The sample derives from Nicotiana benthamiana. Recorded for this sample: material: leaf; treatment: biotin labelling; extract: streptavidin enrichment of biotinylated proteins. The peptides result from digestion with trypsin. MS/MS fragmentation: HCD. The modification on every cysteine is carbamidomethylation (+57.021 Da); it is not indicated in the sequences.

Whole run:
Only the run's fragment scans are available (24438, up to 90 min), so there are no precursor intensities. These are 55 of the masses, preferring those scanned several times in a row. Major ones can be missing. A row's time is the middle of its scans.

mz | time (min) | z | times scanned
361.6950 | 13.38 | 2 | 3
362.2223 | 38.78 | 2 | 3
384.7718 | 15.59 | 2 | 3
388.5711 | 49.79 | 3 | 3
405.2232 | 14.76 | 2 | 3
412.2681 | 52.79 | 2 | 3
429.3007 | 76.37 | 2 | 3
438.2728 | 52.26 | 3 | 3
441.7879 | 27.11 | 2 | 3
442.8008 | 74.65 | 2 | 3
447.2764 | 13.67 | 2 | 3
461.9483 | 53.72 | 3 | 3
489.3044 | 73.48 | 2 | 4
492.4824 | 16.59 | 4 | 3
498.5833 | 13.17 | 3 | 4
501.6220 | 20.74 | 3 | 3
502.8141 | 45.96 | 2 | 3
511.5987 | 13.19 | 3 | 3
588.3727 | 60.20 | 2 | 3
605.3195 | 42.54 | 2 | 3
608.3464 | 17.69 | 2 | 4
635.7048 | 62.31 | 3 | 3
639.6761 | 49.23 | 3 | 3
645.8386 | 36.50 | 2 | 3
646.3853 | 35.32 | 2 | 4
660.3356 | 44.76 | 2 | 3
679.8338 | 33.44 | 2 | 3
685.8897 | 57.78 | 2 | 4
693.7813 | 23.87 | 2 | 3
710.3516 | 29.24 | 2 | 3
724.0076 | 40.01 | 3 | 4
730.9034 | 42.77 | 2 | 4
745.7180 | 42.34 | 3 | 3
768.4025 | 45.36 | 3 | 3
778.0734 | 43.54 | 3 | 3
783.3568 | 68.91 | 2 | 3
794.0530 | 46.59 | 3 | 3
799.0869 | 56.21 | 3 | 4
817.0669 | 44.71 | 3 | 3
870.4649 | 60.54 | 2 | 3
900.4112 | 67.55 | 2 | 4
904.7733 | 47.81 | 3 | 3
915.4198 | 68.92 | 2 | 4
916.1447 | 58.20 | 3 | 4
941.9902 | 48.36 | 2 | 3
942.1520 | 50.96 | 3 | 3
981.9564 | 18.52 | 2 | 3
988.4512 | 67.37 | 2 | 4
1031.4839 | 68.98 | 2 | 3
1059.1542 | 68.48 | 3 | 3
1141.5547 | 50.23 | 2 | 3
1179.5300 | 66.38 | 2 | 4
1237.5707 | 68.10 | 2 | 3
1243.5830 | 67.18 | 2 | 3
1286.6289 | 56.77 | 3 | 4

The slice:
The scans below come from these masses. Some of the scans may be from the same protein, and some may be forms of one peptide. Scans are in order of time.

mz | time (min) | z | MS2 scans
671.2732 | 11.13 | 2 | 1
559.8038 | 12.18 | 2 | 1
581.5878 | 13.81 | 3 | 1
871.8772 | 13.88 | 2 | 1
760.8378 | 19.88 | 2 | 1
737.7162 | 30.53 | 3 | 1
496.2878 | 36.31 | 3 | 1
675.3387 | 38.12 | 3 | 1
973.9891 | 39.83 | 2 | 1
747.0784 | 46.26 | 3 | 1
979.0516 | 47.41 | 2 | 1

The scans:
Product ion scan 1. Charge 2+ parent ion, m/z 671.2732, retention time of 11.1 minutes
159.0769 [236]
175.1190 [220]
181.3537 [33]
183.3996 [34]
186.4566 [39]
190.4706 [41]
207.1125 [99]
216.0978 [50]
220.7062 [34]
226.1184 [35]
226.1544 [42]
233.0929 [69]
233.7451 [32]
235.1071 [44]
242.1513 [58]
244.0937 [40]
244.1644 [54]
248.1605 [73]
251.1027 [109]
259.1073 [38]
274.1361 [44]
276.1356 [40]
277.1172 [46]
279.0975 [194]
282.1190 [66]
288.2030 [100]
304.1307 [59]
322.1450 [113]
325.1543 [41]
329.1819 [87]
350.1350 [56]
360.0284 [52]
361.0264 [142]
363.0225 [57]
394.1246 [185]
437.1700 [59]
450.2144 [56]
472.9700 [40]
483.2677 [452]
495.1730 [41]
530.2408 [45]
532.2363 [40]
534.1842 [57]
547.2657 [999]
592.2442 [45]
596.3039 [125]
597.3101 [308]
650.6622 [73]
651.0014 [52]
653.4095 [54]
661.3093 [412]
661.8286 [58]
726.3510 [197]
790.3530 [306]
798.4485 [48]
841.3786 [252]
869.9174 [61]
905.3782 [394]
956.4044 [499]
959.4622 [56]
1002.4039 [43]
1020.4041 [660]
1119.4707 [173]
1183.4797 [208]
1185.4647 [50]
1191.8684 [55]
Fragment assignments: b2 = 159.0769, y1 = 175.1190, internal AY-CO = 207.1125, internal EN-CO = 216.0978, internal PQ = 226.1184, internal AY = 235.1071, internal EN = 244.0937, internal YD-CO = 251.1027, internal YD = 279.0975, b3-H2O = 304.1307, b3 = 322.1450, internal AYD = 350.1350, internal YDD = 394.1246, b4 = 437.1700, y3 = 450.2144, y4-CH4SO = 483.2677, y4-NH3 = 530.2408, b5-H2O = 534.1842, y4 = 547.2657, y9++ = 592.2442, y5-CH4SO = 597.3101, y5 = 661.3093, y6-CH4SO = 726.3510, y6 = 790.3530, y7-CH4SO = 841.3786, y7 = 905.3782, y8-CH4SO = 956.4044, y8-H2O = 1002.4039, b9 = 1020.4041, y9-CH4SO = 1119.4707, y9 = 1183.4797
Putative peptide: SAYDDENPQM(ox)R
Assignment confidence: very strong
Source protein: Potassium transporter (LOC104221752, A0A1U7VTG5, Nicotiana sylvestris)

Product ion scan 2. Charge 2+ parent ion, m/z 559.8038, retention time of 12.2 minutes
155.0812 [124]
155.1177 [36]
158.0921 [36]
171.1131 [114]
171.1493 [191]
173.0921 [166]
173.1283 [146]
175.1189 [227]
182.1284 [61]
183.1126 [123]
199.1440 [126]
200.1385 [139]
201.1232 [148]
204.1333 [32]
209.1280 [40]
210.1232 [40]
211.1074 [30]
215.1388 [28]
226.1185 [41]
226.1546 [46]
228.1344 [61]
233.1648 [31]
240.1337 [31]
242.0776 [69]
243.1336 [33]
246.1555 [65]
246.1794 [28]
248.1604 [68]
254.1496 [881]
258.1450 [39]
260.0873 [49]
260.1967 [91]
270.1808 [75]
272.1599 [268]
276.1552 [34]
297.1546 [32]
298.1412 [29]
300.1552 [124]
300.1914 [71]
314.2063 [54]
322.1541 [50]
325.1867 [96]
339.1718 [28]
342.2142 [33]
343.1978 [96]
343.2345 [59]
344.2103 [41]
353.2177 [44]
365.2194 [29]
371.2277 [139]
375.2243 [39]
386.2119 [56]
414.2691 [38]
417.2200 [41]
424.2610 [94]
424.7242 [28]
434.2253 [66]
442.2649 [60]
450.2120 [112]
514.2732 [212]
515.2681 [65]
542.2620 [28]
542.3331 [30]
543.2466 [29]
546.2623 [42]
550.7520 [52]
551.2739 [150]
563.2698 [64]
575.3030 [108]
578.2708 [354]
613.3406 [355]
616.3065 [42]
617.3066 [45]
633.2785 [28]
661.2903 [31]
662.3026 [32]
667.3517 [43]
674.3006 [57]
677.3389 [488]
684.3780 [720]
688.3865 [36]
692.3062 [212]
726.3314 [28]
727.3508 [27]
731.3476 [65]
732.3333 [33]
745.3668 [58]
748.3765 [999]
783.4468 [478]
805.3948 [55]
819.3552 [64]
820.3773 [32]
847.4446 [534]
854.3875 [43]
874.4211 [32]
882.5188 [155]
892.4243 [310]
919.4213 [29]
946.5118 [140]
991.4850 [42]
Fragment assignments: b2-H2O = 155.0812, y1-NH3 = 158.0921, internal VA = 171.1131, internal VV-CO = 171.1493, b2 = 173.0921, internal TV-CO = 173.1283, y1 = 175.1189, internal TV-H2O = 183.1126, internal VV = 199.1440, internal VQ-CO = 200.1385, internal TV = 201.1232, internal VQ = 228.1344, b3-H2O = 254.1496, internal VVA = 270.1808, b3 = 272.1599, internal TVV = 300.1914, y2 = 322.1541, y5++ = 339.1718, a4 = 343.2345, b4-H2O = 353.2177, b4 = 371.2277, y3-CH4SO = 386.2119, a5 = 414.2691, b5 = 442.2649, y3 = 450.2120, y4-CH4SO = 514.2732, y4 = 578.2708, y5-CH4SO = 613.3406, y5 = 677.3389, y6-CH4SO = 684.3780, y6-NH3 = 731.3476, y6 = 748.3765, y7-CH4SO = 783.4468, y7 = 847.4446, y8-CH4SO = 882.5188, y8 = 946.5118
Putative peptide: ATVVAVQQM(ox)R
Assignment confidence: very strong
Source protein: Small ribosomal subunit protein uS5c (LOC104236721, A0A1U7XA87, Nicotiana sylvestris)

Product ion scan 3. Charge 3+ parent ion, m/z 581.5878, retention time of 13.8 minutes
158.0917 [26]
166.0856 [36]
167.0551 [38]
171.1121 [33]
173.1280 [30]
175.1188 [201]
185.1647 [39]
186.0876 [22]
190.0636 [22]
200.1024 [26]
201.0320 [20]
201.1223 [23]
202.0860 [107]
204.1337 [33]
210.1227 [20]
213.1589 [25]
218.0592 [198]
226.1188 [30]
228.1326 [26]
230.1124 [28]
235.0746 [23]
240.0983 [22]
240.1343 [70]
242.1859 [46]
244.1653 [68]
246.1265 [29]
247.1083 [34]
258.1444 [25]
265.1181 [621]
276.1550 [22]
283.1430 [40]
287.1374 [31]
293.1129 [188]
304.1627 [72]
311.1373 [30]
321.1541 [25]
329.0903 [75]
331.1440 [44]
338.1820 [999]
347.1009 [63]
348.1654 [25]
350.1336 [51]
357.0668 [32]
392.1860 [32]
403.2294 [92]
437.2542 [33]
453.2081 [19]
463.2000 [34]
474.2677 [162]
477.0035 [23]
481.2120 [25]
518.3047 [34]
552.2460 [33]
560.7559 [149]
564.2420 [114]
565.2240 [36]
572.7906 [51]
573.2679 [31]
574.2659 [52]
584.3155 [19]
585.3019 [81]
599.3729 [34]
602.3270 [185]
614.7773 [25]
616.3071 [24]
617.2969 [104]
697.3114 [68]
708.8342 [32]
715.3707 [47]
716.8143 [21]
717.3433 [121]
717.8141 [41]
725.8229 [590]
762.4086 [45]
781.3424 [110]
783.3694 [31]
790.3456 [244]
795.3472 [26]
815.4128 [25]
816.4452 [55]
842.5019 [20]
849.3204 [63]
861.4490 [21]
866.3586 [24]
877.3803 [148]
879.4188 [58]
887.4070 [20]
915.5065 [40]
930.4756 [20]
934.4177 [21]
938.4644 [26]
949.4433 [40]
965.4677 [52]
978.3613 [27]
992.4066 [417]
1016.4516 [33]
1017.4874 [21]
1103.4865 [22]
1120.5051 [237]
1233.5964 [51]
Fragment assignments: y1-NH3 = 158.0917, internal AV = 171.1121, y1 = 175.1188, internal GC-CO = 190.0636, internal QA = 200.1024, internal GC = 218.0592, internal IK = 242.1859, a2 = 265.1181, y2-NH3 = 287.1374, b2 = 293.1129, y2 = 304.1627, internal EGC-H2O = 329.0903, internal GCI = 331.1440, internal EGC = 347.1009, b3 = 350.1336, y3 = 403.2294, y4 = 474.2677, y9-NH3++ = 552.2460, y9++ = 560.7559, y5-H2O = 584.3155, y5-NH3 = 585.3019, y5 = 602.3270, y10++ = 617.2969, y11++ = 697.3114, y12-H2O++ = 716.8143, y6 = 717.3433, y12++ = 725.8229, y13-H2O++ = 781.3424, y13++ = 790.3456, y7 = 877.3803, y8 = 992.4066, y9-NH3 = 1103.4865, y9 = 1120.5051, y10 = 1233.5964
Putative peptide: YEGCIKDCDQAVER
Assignment confidence: moderate

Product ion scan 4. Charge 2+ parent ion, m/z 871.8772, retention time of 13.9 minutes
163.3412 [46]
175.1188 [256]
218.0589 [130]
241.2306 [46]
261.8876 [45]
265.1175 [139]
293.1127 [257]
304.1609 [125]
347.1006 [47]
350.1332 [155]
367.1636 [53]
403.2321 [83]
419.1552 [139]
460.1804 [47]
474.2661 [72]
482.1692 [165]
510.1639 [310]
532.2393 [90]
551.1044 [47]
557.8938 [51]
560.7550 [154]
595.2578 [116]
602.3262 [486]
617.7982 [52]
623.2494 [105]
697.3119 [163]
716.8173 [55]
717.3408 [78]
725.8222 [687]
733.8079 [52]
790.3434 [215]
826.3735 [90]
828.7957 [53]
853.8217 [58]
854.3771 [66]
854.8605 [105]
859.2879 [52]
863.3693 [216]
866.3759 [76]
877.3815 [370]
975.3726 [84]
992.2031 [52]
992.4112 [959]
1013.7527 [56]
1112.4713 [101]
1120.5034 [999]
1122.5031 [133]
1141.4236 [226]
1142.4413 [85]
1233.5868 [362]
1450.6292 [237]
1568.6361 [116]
Fragment assignments: y1 = 175.1188, internal GC = 218.0589, a2 = 265.1175, b2 = 293.1127, y2 = 304.1609, internal EGC = 347.1006, b3 = 350.1332, y3 = 403.2321, y4 = 474.2661, a4 = 482.1692, b4 = 510.1639, y9++ = 560.7550, a5 = 595.2578, y5 = 602.3262, b5 = 623.2494, y11++ = 697.3119, y12-H2O++ = 716.8173, y12++ = 725.8222, y13++ = 790.3434, prec-NH3++ = 863.3693, b7 = 866.3759, y7 = 877.3815, y8-NH3 = 975.3726, y8 = 992.4112, y9 = 1120.5034, b9 = 1141.4236, y10 = 1233.5868, y12 = 1450.6292, b13 = 1568.6361
Putative peptide: YEGCIKDCDQAVER
Assignment confidence: moderate

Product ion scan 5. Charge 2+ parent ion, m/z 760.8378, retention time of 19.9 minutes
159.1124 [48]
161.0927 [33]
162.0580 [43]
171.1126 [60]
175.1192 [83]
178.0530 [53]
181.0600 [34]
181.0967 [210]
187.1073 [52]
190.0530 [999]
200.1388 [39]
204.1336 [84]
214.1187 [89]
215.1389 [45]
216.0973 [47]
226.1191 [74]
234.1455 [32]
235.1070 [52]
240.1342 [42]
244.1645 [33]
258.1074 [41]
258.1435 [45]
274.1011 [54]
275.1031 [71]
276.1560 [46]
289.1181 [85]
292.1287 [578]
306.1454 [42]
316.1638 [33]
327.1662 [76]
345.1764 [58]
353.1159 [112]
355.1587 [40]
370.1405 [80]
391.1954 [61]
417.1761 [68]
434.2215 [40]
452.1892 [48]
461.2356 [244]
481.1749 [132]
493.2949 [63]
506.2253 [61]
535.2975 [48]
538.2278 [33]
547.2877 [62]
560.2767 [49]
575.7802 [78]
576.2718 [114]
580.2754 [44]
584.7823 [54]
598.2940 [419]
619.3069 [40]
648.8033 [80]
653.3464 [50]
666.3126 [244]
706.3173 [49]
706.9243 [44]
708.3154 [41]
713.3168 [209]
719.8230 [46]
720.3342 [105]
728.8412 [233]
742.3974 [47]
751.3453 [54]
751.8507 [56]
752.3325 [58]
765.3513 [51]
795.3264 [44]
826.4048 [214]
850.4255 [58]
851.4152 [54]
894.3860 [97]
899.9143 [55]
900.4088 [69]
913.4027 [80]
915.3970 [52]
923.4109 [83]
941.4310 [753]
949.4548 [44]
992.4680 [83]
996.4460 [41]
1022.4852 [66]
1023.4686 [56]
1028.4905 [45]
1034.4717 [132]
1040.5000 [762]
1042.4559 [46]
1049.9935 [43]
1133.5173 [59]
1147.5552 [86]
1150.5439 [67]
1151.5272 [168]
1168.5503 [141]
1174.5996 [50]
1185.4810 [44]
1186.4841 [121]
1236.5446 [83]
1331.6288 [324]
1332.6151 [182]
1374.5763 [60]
Fragment assignments: a1 = 162.0580, b1 = 190.0530, internal QE = 258.1074, y2-H2O = 258.1435, y2 = 276.1560, b2-CH4SO = 289.1181, internal YQ = 292.1287, b2 = 353.1159, internal YQV = 391.1954, b3-CH4SO = 417.1761, internal HGQE = 452.1892, y4 = 461.2356, b3 = 481.1749, internal YQVD = 506.2253, y10-H2O++ = 575.7802, y10-NH3++ = 576.2718, y10++ = 584.7823, y5 = 598.2940, y11++ = 666.3126, y6 = 713.3168, prec-CH4SO++ = 728.8412, y7 = 826.4048, y8 = 941.4310, b8-CH4SO = 996.4460, y9-H2O = 1022.4852, y9-NH3 = 1023.4686, y9 = 1040.5000, y10-H2O = 1150.5439, y10-NH3 = 1151.5272, y10 = 1168.5503, y11 = 1331.6288
Putative peptide: (ac)-M(ox)YQVDIDHGQEK
Assignment confidence: very strong
Source protein: Potassium transporter (LOC104221752, A0A1U7VTG5, Nicotiana sylvestris)

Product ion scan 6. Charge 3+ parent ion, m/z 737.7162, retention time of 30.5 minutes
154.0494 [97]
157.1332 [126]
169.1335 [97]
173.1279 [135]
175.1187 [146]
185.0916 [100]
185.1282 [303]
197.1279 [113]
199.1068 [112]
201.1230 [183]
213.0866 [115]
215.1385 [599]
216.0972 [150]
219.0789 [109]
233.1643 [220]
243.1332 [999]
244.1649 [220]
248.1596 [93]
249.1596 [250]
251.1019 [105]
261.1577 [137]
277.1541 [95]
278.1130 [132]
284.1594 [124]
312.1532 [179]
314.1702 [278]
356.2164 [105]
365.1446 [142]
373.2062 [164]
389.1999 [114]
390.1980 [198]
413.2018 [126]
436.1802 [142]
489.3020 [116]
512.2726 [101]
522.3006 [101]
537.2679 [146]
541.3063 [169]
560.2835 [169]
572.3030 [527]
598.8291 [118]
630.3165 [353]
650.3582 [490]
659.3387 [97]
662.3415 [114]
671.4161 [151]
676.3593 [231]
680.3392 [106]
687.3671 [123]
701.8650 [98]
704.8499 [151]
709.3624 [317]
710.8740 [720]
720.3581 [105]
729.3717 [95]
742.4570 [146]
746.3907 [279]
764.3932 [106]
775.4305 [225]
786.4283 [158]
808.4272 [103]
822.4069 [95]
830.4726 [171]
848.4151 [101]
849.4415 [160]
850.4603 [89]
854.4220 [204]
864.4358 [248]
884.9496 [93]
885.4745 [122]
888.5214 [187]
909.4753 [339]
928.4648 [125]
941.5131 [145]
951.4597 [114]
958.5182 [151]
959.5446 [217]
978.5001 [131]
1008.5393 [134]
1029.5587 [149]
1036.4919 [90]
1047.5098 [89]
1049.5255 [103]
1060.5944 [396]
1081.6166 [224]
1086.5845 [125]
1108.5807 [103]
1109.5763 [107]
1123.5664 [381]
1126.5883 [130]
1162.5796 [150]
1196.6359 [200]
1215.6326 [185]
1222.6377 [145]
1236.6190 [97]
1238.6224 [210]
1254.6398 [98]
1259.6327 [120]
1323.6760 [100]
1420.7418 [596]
Fragment assignments: a2 = 215.1385, b2 = 243.1332, internal VDV = 314.1702, b3 = 356.2164, internal SYN = 365.1446, internal PTVD = 413.2018, internal SYNA = 436.1802, internal PTVDV = 512.2726, y5 = 572.3030, y12++ = 662.3415, y13-H2O++ = 701.8650, y6 = 709.3624, y13++ = 710.8740, b6 = 720.3581, y14++ = 746.3907, y7 = 808.4272, y16++ = 884.9496, y8 = 909.4753, y17++ = 928.4648, y9 = 1008.5393, y19++ = 1049.5255, y10 = 1123.5664, y11 = 1222.6377, y12 = 1323.6760, y13 = 1420.7418
Putative peptide: LELSYNAPTVDVTVHPDNVK
Assignment confidence: very strong
Source protein: Uncharacterized protein (LOC107814223, A0A1S4C1P2, Nicotiana tabacum)

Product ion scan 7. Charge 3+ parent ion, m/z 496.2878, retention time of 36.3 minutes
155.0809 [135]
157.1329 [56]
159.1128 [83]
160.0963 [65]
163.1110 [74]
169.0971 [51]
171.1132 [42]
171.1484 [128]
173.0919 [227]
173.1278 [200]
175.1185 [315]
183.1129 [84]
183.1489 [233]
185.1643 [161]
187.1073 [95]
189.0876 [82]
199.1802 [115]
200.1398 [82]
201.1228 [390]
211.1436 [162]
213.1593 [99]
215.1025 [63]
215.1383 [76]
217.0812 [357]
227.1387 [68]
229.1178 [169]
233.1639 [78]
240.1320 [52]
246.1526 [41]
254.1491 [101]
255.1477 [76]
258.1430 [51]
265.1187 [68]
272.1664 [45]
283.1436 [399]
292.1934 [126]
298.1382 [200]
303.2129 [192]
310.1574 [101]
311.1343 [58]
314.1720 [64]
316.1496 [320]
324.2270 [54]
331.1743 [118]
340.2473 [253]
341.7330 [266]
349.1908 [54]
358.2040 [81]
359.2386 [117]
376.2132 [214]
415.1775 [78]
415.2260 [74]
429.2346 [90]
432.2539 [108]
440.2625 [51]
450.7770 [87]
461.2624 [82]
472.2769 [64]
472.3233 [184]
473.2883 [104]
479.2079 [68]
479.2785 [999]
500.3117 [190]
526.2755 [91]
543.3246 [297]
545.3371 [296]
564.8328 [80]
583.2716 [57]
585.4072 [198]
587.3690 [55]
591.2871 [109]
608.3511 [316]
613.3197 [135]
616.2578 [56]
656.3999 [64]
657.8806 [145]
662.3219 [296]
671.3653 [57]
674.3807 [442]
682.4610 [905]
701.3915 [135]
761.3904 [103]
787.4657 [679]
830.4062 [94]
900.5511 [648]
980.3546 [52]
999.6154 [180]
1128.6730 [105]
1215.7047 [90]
Fragment assignments: b2-H2O = 155.0809, b2 = 173.0919, y1 = 175.1185, b3-H2O = 254.1491, internal VSE-H2O = 298.1382, y2 = 303.2129, internal VSE = 316.1496, y3-NH3 = 415.2260, internal SEVL = 429.2346, y3 = 432.2539, y7++ = 450.7770, y8++ = 500.3117, y4 = 545.3371, y9++ = 564.8328, y10++ = 608.3511, y11++ = 657.8806, y5 = 674.3807, y6 = 787.4657, y7 = 900.5511, y8 = 999.6154, y9 = 1128.6730, y10 = 1215.7047
Putative peptide: ATVSEVLLELEKR
Assignment confidence: very strong
Source protein: Uncharacterized protein (LOC107814223, A0A1S4C1P2, Nicotiana tabacum)

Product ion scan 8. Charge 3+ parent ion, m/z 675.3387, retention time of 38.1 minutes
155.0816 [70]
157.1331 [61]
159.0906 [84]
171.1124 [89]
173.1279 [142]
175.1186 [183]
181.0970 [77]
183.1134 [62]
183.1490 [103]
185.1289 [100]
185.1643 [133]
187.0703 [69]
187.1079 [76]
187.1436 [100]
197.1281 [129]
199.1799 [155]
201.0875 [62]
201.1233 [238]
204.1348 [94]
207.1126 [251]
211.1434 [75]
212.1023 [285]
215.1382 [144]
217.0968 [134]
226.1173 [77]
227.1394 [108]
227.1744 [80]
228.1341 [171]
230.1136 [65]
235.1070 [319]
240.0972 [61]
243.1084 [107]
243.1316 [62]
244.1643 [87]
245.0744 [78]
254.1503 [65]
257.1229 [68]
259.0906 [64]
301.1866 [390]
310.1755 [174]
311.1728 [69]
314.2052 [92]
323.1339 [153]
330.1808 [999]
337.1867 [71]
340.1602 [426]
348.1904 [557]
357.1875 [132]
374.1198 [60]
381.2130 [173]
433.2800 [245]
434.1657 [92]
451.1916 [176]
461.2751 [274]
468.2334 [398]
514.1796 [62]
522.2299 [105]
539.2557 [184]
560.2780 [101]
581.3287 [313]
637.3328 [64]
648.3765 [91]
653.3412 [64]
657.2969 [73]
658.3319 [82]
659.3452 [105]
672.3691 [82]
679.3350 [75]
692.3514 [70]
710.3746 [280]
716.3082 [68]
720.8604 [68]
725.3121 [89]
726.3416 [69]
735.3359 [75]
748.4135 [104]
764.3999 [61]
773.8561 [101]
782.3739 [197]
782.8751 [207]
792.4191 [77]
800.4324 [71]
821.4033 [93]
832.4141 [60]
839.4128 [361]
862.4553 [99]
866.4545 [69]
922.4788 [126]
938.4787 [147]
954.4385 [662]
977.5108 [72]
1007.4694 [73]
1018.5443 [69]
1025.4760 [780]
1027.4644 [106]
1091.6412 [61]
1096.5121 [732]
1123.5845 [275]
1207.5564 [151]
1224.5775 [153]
Fragment assignments: internal SL-CO = 173.1279, internal SL-H2O = 183.1134, internal LP-CO = 183.1490, internal AD = 187.0703, internal LL-CO = 199.1799, internal SL = 201.1233, a2 = 207.1126, internal LP = 211.1434, internal PN = 212.1023, internal EL-CO = 215.1382, b2-H2O = 217.0968, internal LL = 227.1744, b2 = 235.1070, internal NQ = 243.1084, internal EL = 243.1316, internal DE = 245.0744, internal QQ = 257.1229, internal EE = 259.0906, y2 = 310.1755, internal SLL = 314.2052, b3-H2O = 330.1808, internal PNQ = 340.1602, b3 = 348.1904, internal DEE = 374.1198, y3 = 381.2130, a4 = 433.2800, b4 = 461.2751, internal PNQQA = 539.2557, y5 = 581.3287, b6 = 672.3691, y6 = 710.3746, y14-NH3++ = 773.8561, y14++ = 782.3739, y14++ isotope = 782.8751, b7 = 800.4324, y7-H2O = 821.4033, y7 = 839.4128, y8 = 954.4385, y9-H2O = 1007.4694, y9 = 1025.4760, y10 = 1096.5121, y11-NH3 = 1207.5564, y11 = 1224.5775
Putative peptide: FSLLPNQQAADEELSAYK
Assignment confidence: very strong
Source protein: Potassium transporter (LOC104221752, A0A1U7VTG5, Nicotiana sylvestris)

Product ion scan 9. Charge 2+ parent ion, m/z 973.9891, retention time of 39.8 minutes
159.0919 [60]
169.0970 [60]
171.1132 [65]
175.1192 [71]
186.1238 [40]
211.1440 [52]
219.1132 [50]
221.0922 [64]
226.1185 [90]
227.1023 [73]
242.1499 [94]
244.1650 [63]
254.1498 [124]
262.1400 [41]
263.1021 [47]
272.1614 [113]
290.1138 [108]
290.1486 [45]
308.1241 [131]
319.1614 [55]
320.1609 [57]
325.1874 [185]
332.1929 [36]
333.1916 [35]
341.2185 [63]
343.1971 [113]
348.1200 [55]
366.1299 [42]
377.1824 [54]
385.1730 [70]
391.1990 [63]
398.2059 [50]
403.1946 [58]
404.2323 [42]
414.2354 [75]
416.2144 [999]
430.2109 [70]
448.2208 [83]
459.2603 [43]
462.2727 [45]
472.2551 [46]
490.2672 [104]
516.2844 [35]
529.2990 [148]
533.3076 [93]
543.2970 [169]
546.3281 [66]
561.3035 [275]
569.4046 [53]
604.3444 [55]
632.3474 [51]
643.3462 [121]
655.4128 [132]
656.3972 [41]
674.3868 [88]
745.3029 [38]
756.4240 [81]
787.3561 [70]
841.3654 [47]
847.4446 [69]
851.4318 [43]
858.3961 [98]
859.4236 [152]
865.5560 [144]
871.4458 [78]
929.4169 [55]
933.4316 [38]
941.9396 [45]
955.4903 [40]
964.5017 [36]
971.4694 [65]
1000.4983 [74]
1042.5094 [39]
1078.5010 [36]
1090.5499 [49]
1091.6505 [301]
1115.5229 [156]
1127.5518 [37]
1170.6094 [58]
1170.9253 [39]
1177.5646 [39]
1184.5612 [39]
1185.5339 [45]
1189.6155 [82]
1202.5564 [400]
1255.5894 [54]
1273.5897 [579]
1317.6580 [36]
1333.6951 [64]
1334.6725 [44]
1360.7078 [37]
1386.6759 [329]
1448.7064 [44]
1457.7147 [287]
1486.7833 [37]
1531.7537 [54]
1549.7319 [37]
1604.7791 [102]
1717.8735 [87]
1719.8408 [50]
Fragment assignments: b2 = 171.1132, internal LP = 211.1440, internal AF = 219.1132, a3 = 244.1650, b3-H2O = 254.1498, y2 = 262.1400, b3 = 272.1614, internal AFA = 290.1486, y3 = 319.1614, internal TAF = 320.1609, b4-H2O = 325.1874, internal LNL = 341.2185, b4 = 343.1971, internal TAFA = 391.1990, y4-H2O = 398.2059, y4 = 416.2144, a5 = 462.2727, b5-H2O = 472.2551, b5 = 490.2672, y5 = 529.2990, a6 = 533.3076, b6-H2O = 543.2970, b6 = 561.3035, y6 = 643.3462, b7 = 674.3868, y7 = 756.4240, y8 = 871.4458, y9 = 1000.4983, y10 = 1115.5229, y11-NH3 = 1185.5339, y11 = 1202.5564, y12-H2O = 1255.5894, y12 = 1273.5897, y13 = 1386.6759, y14 = 1457.7147, b15 = 1531.7537, y15 = 1604.7791
Putative peptide: GITAFAIASDEDLNLPGDK
Assignment confidence: very strong
Source protein: Dolichyl-diphosphooligosaccharide--protein glycosyltransferase subunit 2 (LOC104236922, A0A1U7XQS2, Nicotiana sylvestris)

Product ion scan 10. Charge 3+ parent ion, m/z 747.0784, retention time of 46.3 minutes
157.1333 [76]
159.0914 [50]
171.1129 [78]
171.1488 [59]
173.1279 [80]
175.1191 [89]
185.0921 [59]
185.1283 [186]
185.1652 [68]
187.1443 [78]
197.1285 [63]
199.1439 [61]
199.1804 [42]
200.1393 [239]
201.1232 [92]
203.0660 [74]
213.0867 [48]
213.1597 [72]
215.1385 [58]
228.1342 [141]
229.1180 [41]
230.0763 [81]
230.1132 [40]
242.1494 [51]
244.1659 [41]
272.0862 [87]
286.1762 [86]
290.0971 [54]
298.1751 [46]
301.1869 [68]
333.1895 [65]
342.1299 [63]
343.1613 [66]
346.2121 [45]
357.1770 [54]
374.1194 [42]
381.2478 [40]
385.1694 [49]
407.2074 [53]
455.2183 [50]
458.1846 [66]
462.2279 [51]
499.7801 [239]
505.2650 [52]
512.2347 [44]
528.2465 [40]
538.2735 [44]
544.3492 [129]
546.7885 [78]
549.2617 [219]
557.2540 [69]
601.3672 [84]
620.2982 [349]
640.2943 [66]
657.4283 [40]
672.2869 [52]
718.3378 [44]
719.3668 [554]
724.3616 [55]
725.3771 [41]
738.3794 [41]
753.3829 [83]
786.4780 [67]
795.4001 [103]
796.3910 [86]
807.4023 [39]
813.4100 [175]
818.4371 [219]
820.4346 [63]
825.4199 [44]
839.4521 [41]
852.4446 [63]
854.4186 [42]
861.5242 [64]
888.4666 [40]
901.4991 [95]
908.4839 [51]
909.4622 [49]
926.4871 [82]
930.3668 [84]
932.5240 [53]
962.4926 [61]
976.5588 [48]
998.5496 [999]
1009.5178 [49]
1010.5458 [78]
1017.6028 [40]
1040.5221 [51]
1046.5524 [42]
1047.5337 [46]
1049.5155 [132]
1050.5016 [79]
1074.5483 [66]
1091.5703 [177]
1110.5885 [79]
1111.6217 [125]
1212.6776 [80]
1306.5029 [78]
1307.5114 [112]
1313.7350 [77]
Fragment assignments: no assignments
Putative peptide: unidentified

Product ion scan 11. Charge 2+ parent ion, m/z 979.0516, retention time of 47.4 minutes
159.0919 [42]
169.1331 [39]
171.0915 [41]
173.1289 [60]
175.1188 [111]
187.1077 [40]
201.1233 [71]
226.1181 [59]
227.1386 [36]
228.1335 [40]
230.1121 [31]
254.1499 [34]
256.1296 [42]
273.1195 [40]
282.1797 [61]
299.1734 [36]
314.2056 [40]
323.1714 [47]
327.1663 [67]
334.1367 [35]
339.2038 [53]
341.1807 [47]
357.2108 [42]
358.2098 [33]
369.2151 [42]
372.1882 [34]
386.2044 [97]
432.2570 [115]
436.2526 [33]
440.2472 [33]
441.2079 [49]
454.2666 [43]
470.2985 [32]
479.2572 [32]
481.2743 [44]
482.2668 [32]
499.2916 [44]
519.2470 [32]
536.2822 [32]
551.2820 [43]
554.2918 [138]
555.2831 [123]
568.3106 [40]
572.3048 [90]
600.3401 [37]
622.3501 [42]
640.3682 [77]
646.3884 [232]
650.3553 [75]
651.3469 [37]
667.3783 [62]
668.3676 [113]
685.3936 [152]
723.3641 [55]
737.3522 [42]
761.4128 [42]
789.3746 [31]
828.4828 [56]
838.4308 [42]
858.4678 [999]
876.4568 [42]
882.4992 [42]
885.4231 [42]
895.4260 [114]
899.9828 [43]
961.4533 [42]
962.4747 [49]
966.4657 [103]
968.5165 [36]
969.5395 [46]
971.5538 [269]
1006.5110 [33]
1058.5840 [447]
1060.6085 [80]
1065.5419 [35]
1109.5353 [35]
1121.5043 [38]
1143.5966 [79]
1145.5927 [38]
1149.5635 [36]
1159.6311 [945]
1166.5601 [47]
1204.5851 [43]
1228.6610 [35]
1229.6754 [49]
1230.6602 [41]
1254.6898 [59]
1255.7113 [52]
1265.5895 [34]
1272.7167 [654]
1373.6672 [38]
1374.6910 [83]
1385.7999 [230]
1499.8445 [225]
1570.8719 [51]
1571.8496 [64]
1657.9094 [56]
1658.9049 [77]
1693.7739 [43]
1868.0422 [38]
Fragment assignments: a2 = 173.1289, y1 = 175.1188, internal SV = 187.1077, b2 = 201.1233, internal NL = 228.1335, internal SAN = 273.1195, b3-H2O = 282.1797, internal ANL = 299.1734, y3-NH3 = 358.2098, b4-H2O = 369.2151, internal VSAN = 372.1882, internal SANL = 386.2044, y4 = 432.2570, b5-H2O = 440.2472, b6-H2O = 554.2918, b6-NH3 = 555.2831, b6 = 572.3048, y6 = 646.3884, b7-H2O = 667.3783, b7-NH3 = 668.3676, b7 = 685.3936, y7 = 761.4128, y8 = 858.4678, b9-NH3 = 882.4992, y9 = 971.5538, y10 = 1058.5840, y11 = 1159.6311, y12 = 1272.7167, y13 = 1385.7999, y14 = 1499.8445, y15 = 1570.8719, y16 = 1657.9094, y16 isotope = 1658.9049
Putative peptide: LSVSANLLTSLPDTIGSLR
Assignment confidence: very strong
Source protein: Plant intracellular Ras-group-related LRR protein 7-like (LOC104237311, A0A1U7XS49, Nicotiana sylvestris)

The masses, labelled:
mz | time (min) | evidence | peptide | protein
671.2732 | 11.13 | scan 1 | SAYDDENPQM(ox)R | Potassium transporter (A0A1U7VTG5)
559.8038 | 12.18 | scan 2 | ATVVAVQQM(ox)R | Small ribosomal subunit protein uS5c (A0A1U7XA87)
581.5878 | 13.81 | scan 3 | YEGCIKDCDQAVER (uncertain) | -
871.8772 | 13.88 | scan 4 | YEGCIKDCDQAVER (uncertain) | -
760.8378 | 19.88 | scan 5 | (ac)-M(ox)YQVDIDHGQEK | Potassium transporter (A0A1U7VTG5)
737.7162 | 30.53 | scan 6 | LELSYNAPTVDVTVHPDNVK | Uncharacterized protein (A0A1S4C1P2)
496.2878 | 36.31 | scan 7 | ATVSEVLLELEKR | Uncharacterized protein (A0A1S4C1P2)
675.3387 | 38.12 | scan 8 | FSLLPNQQAADEELSAYK | Potassium transporter (A0A1U7VTG5)
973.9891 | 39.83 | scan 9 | GITAFAIASDEDLNLPGDK | Dolichyl-diphosphooligosaccharide--protein glycosyltransferase subunit 2 (A0A1U7XQS2)
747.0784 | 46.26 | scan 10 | not assigned | -
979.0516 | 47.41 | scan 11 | LSVSANLLTSLPDTIGSLR | Plant intracellular Ras-group-related LRR protein 7-like (A0A1U7XS49)

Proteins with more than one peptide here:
- Scans 1, 5 and 8: 3 peptides of Potassium transporter (LOC104221752, A0A1U7VTG5, Nicotiana sylvestris). These scans cover residues 1-12, 146-163 and 718-728 of its 818 residues.
- Scans 6 and 7: 2 peptides of Uncharacterized protein (LOC107814223, A0A1S4C1P2, Nicotiana tabacum). These scans cover residues 171-183 and 213-232 of its 272 residues.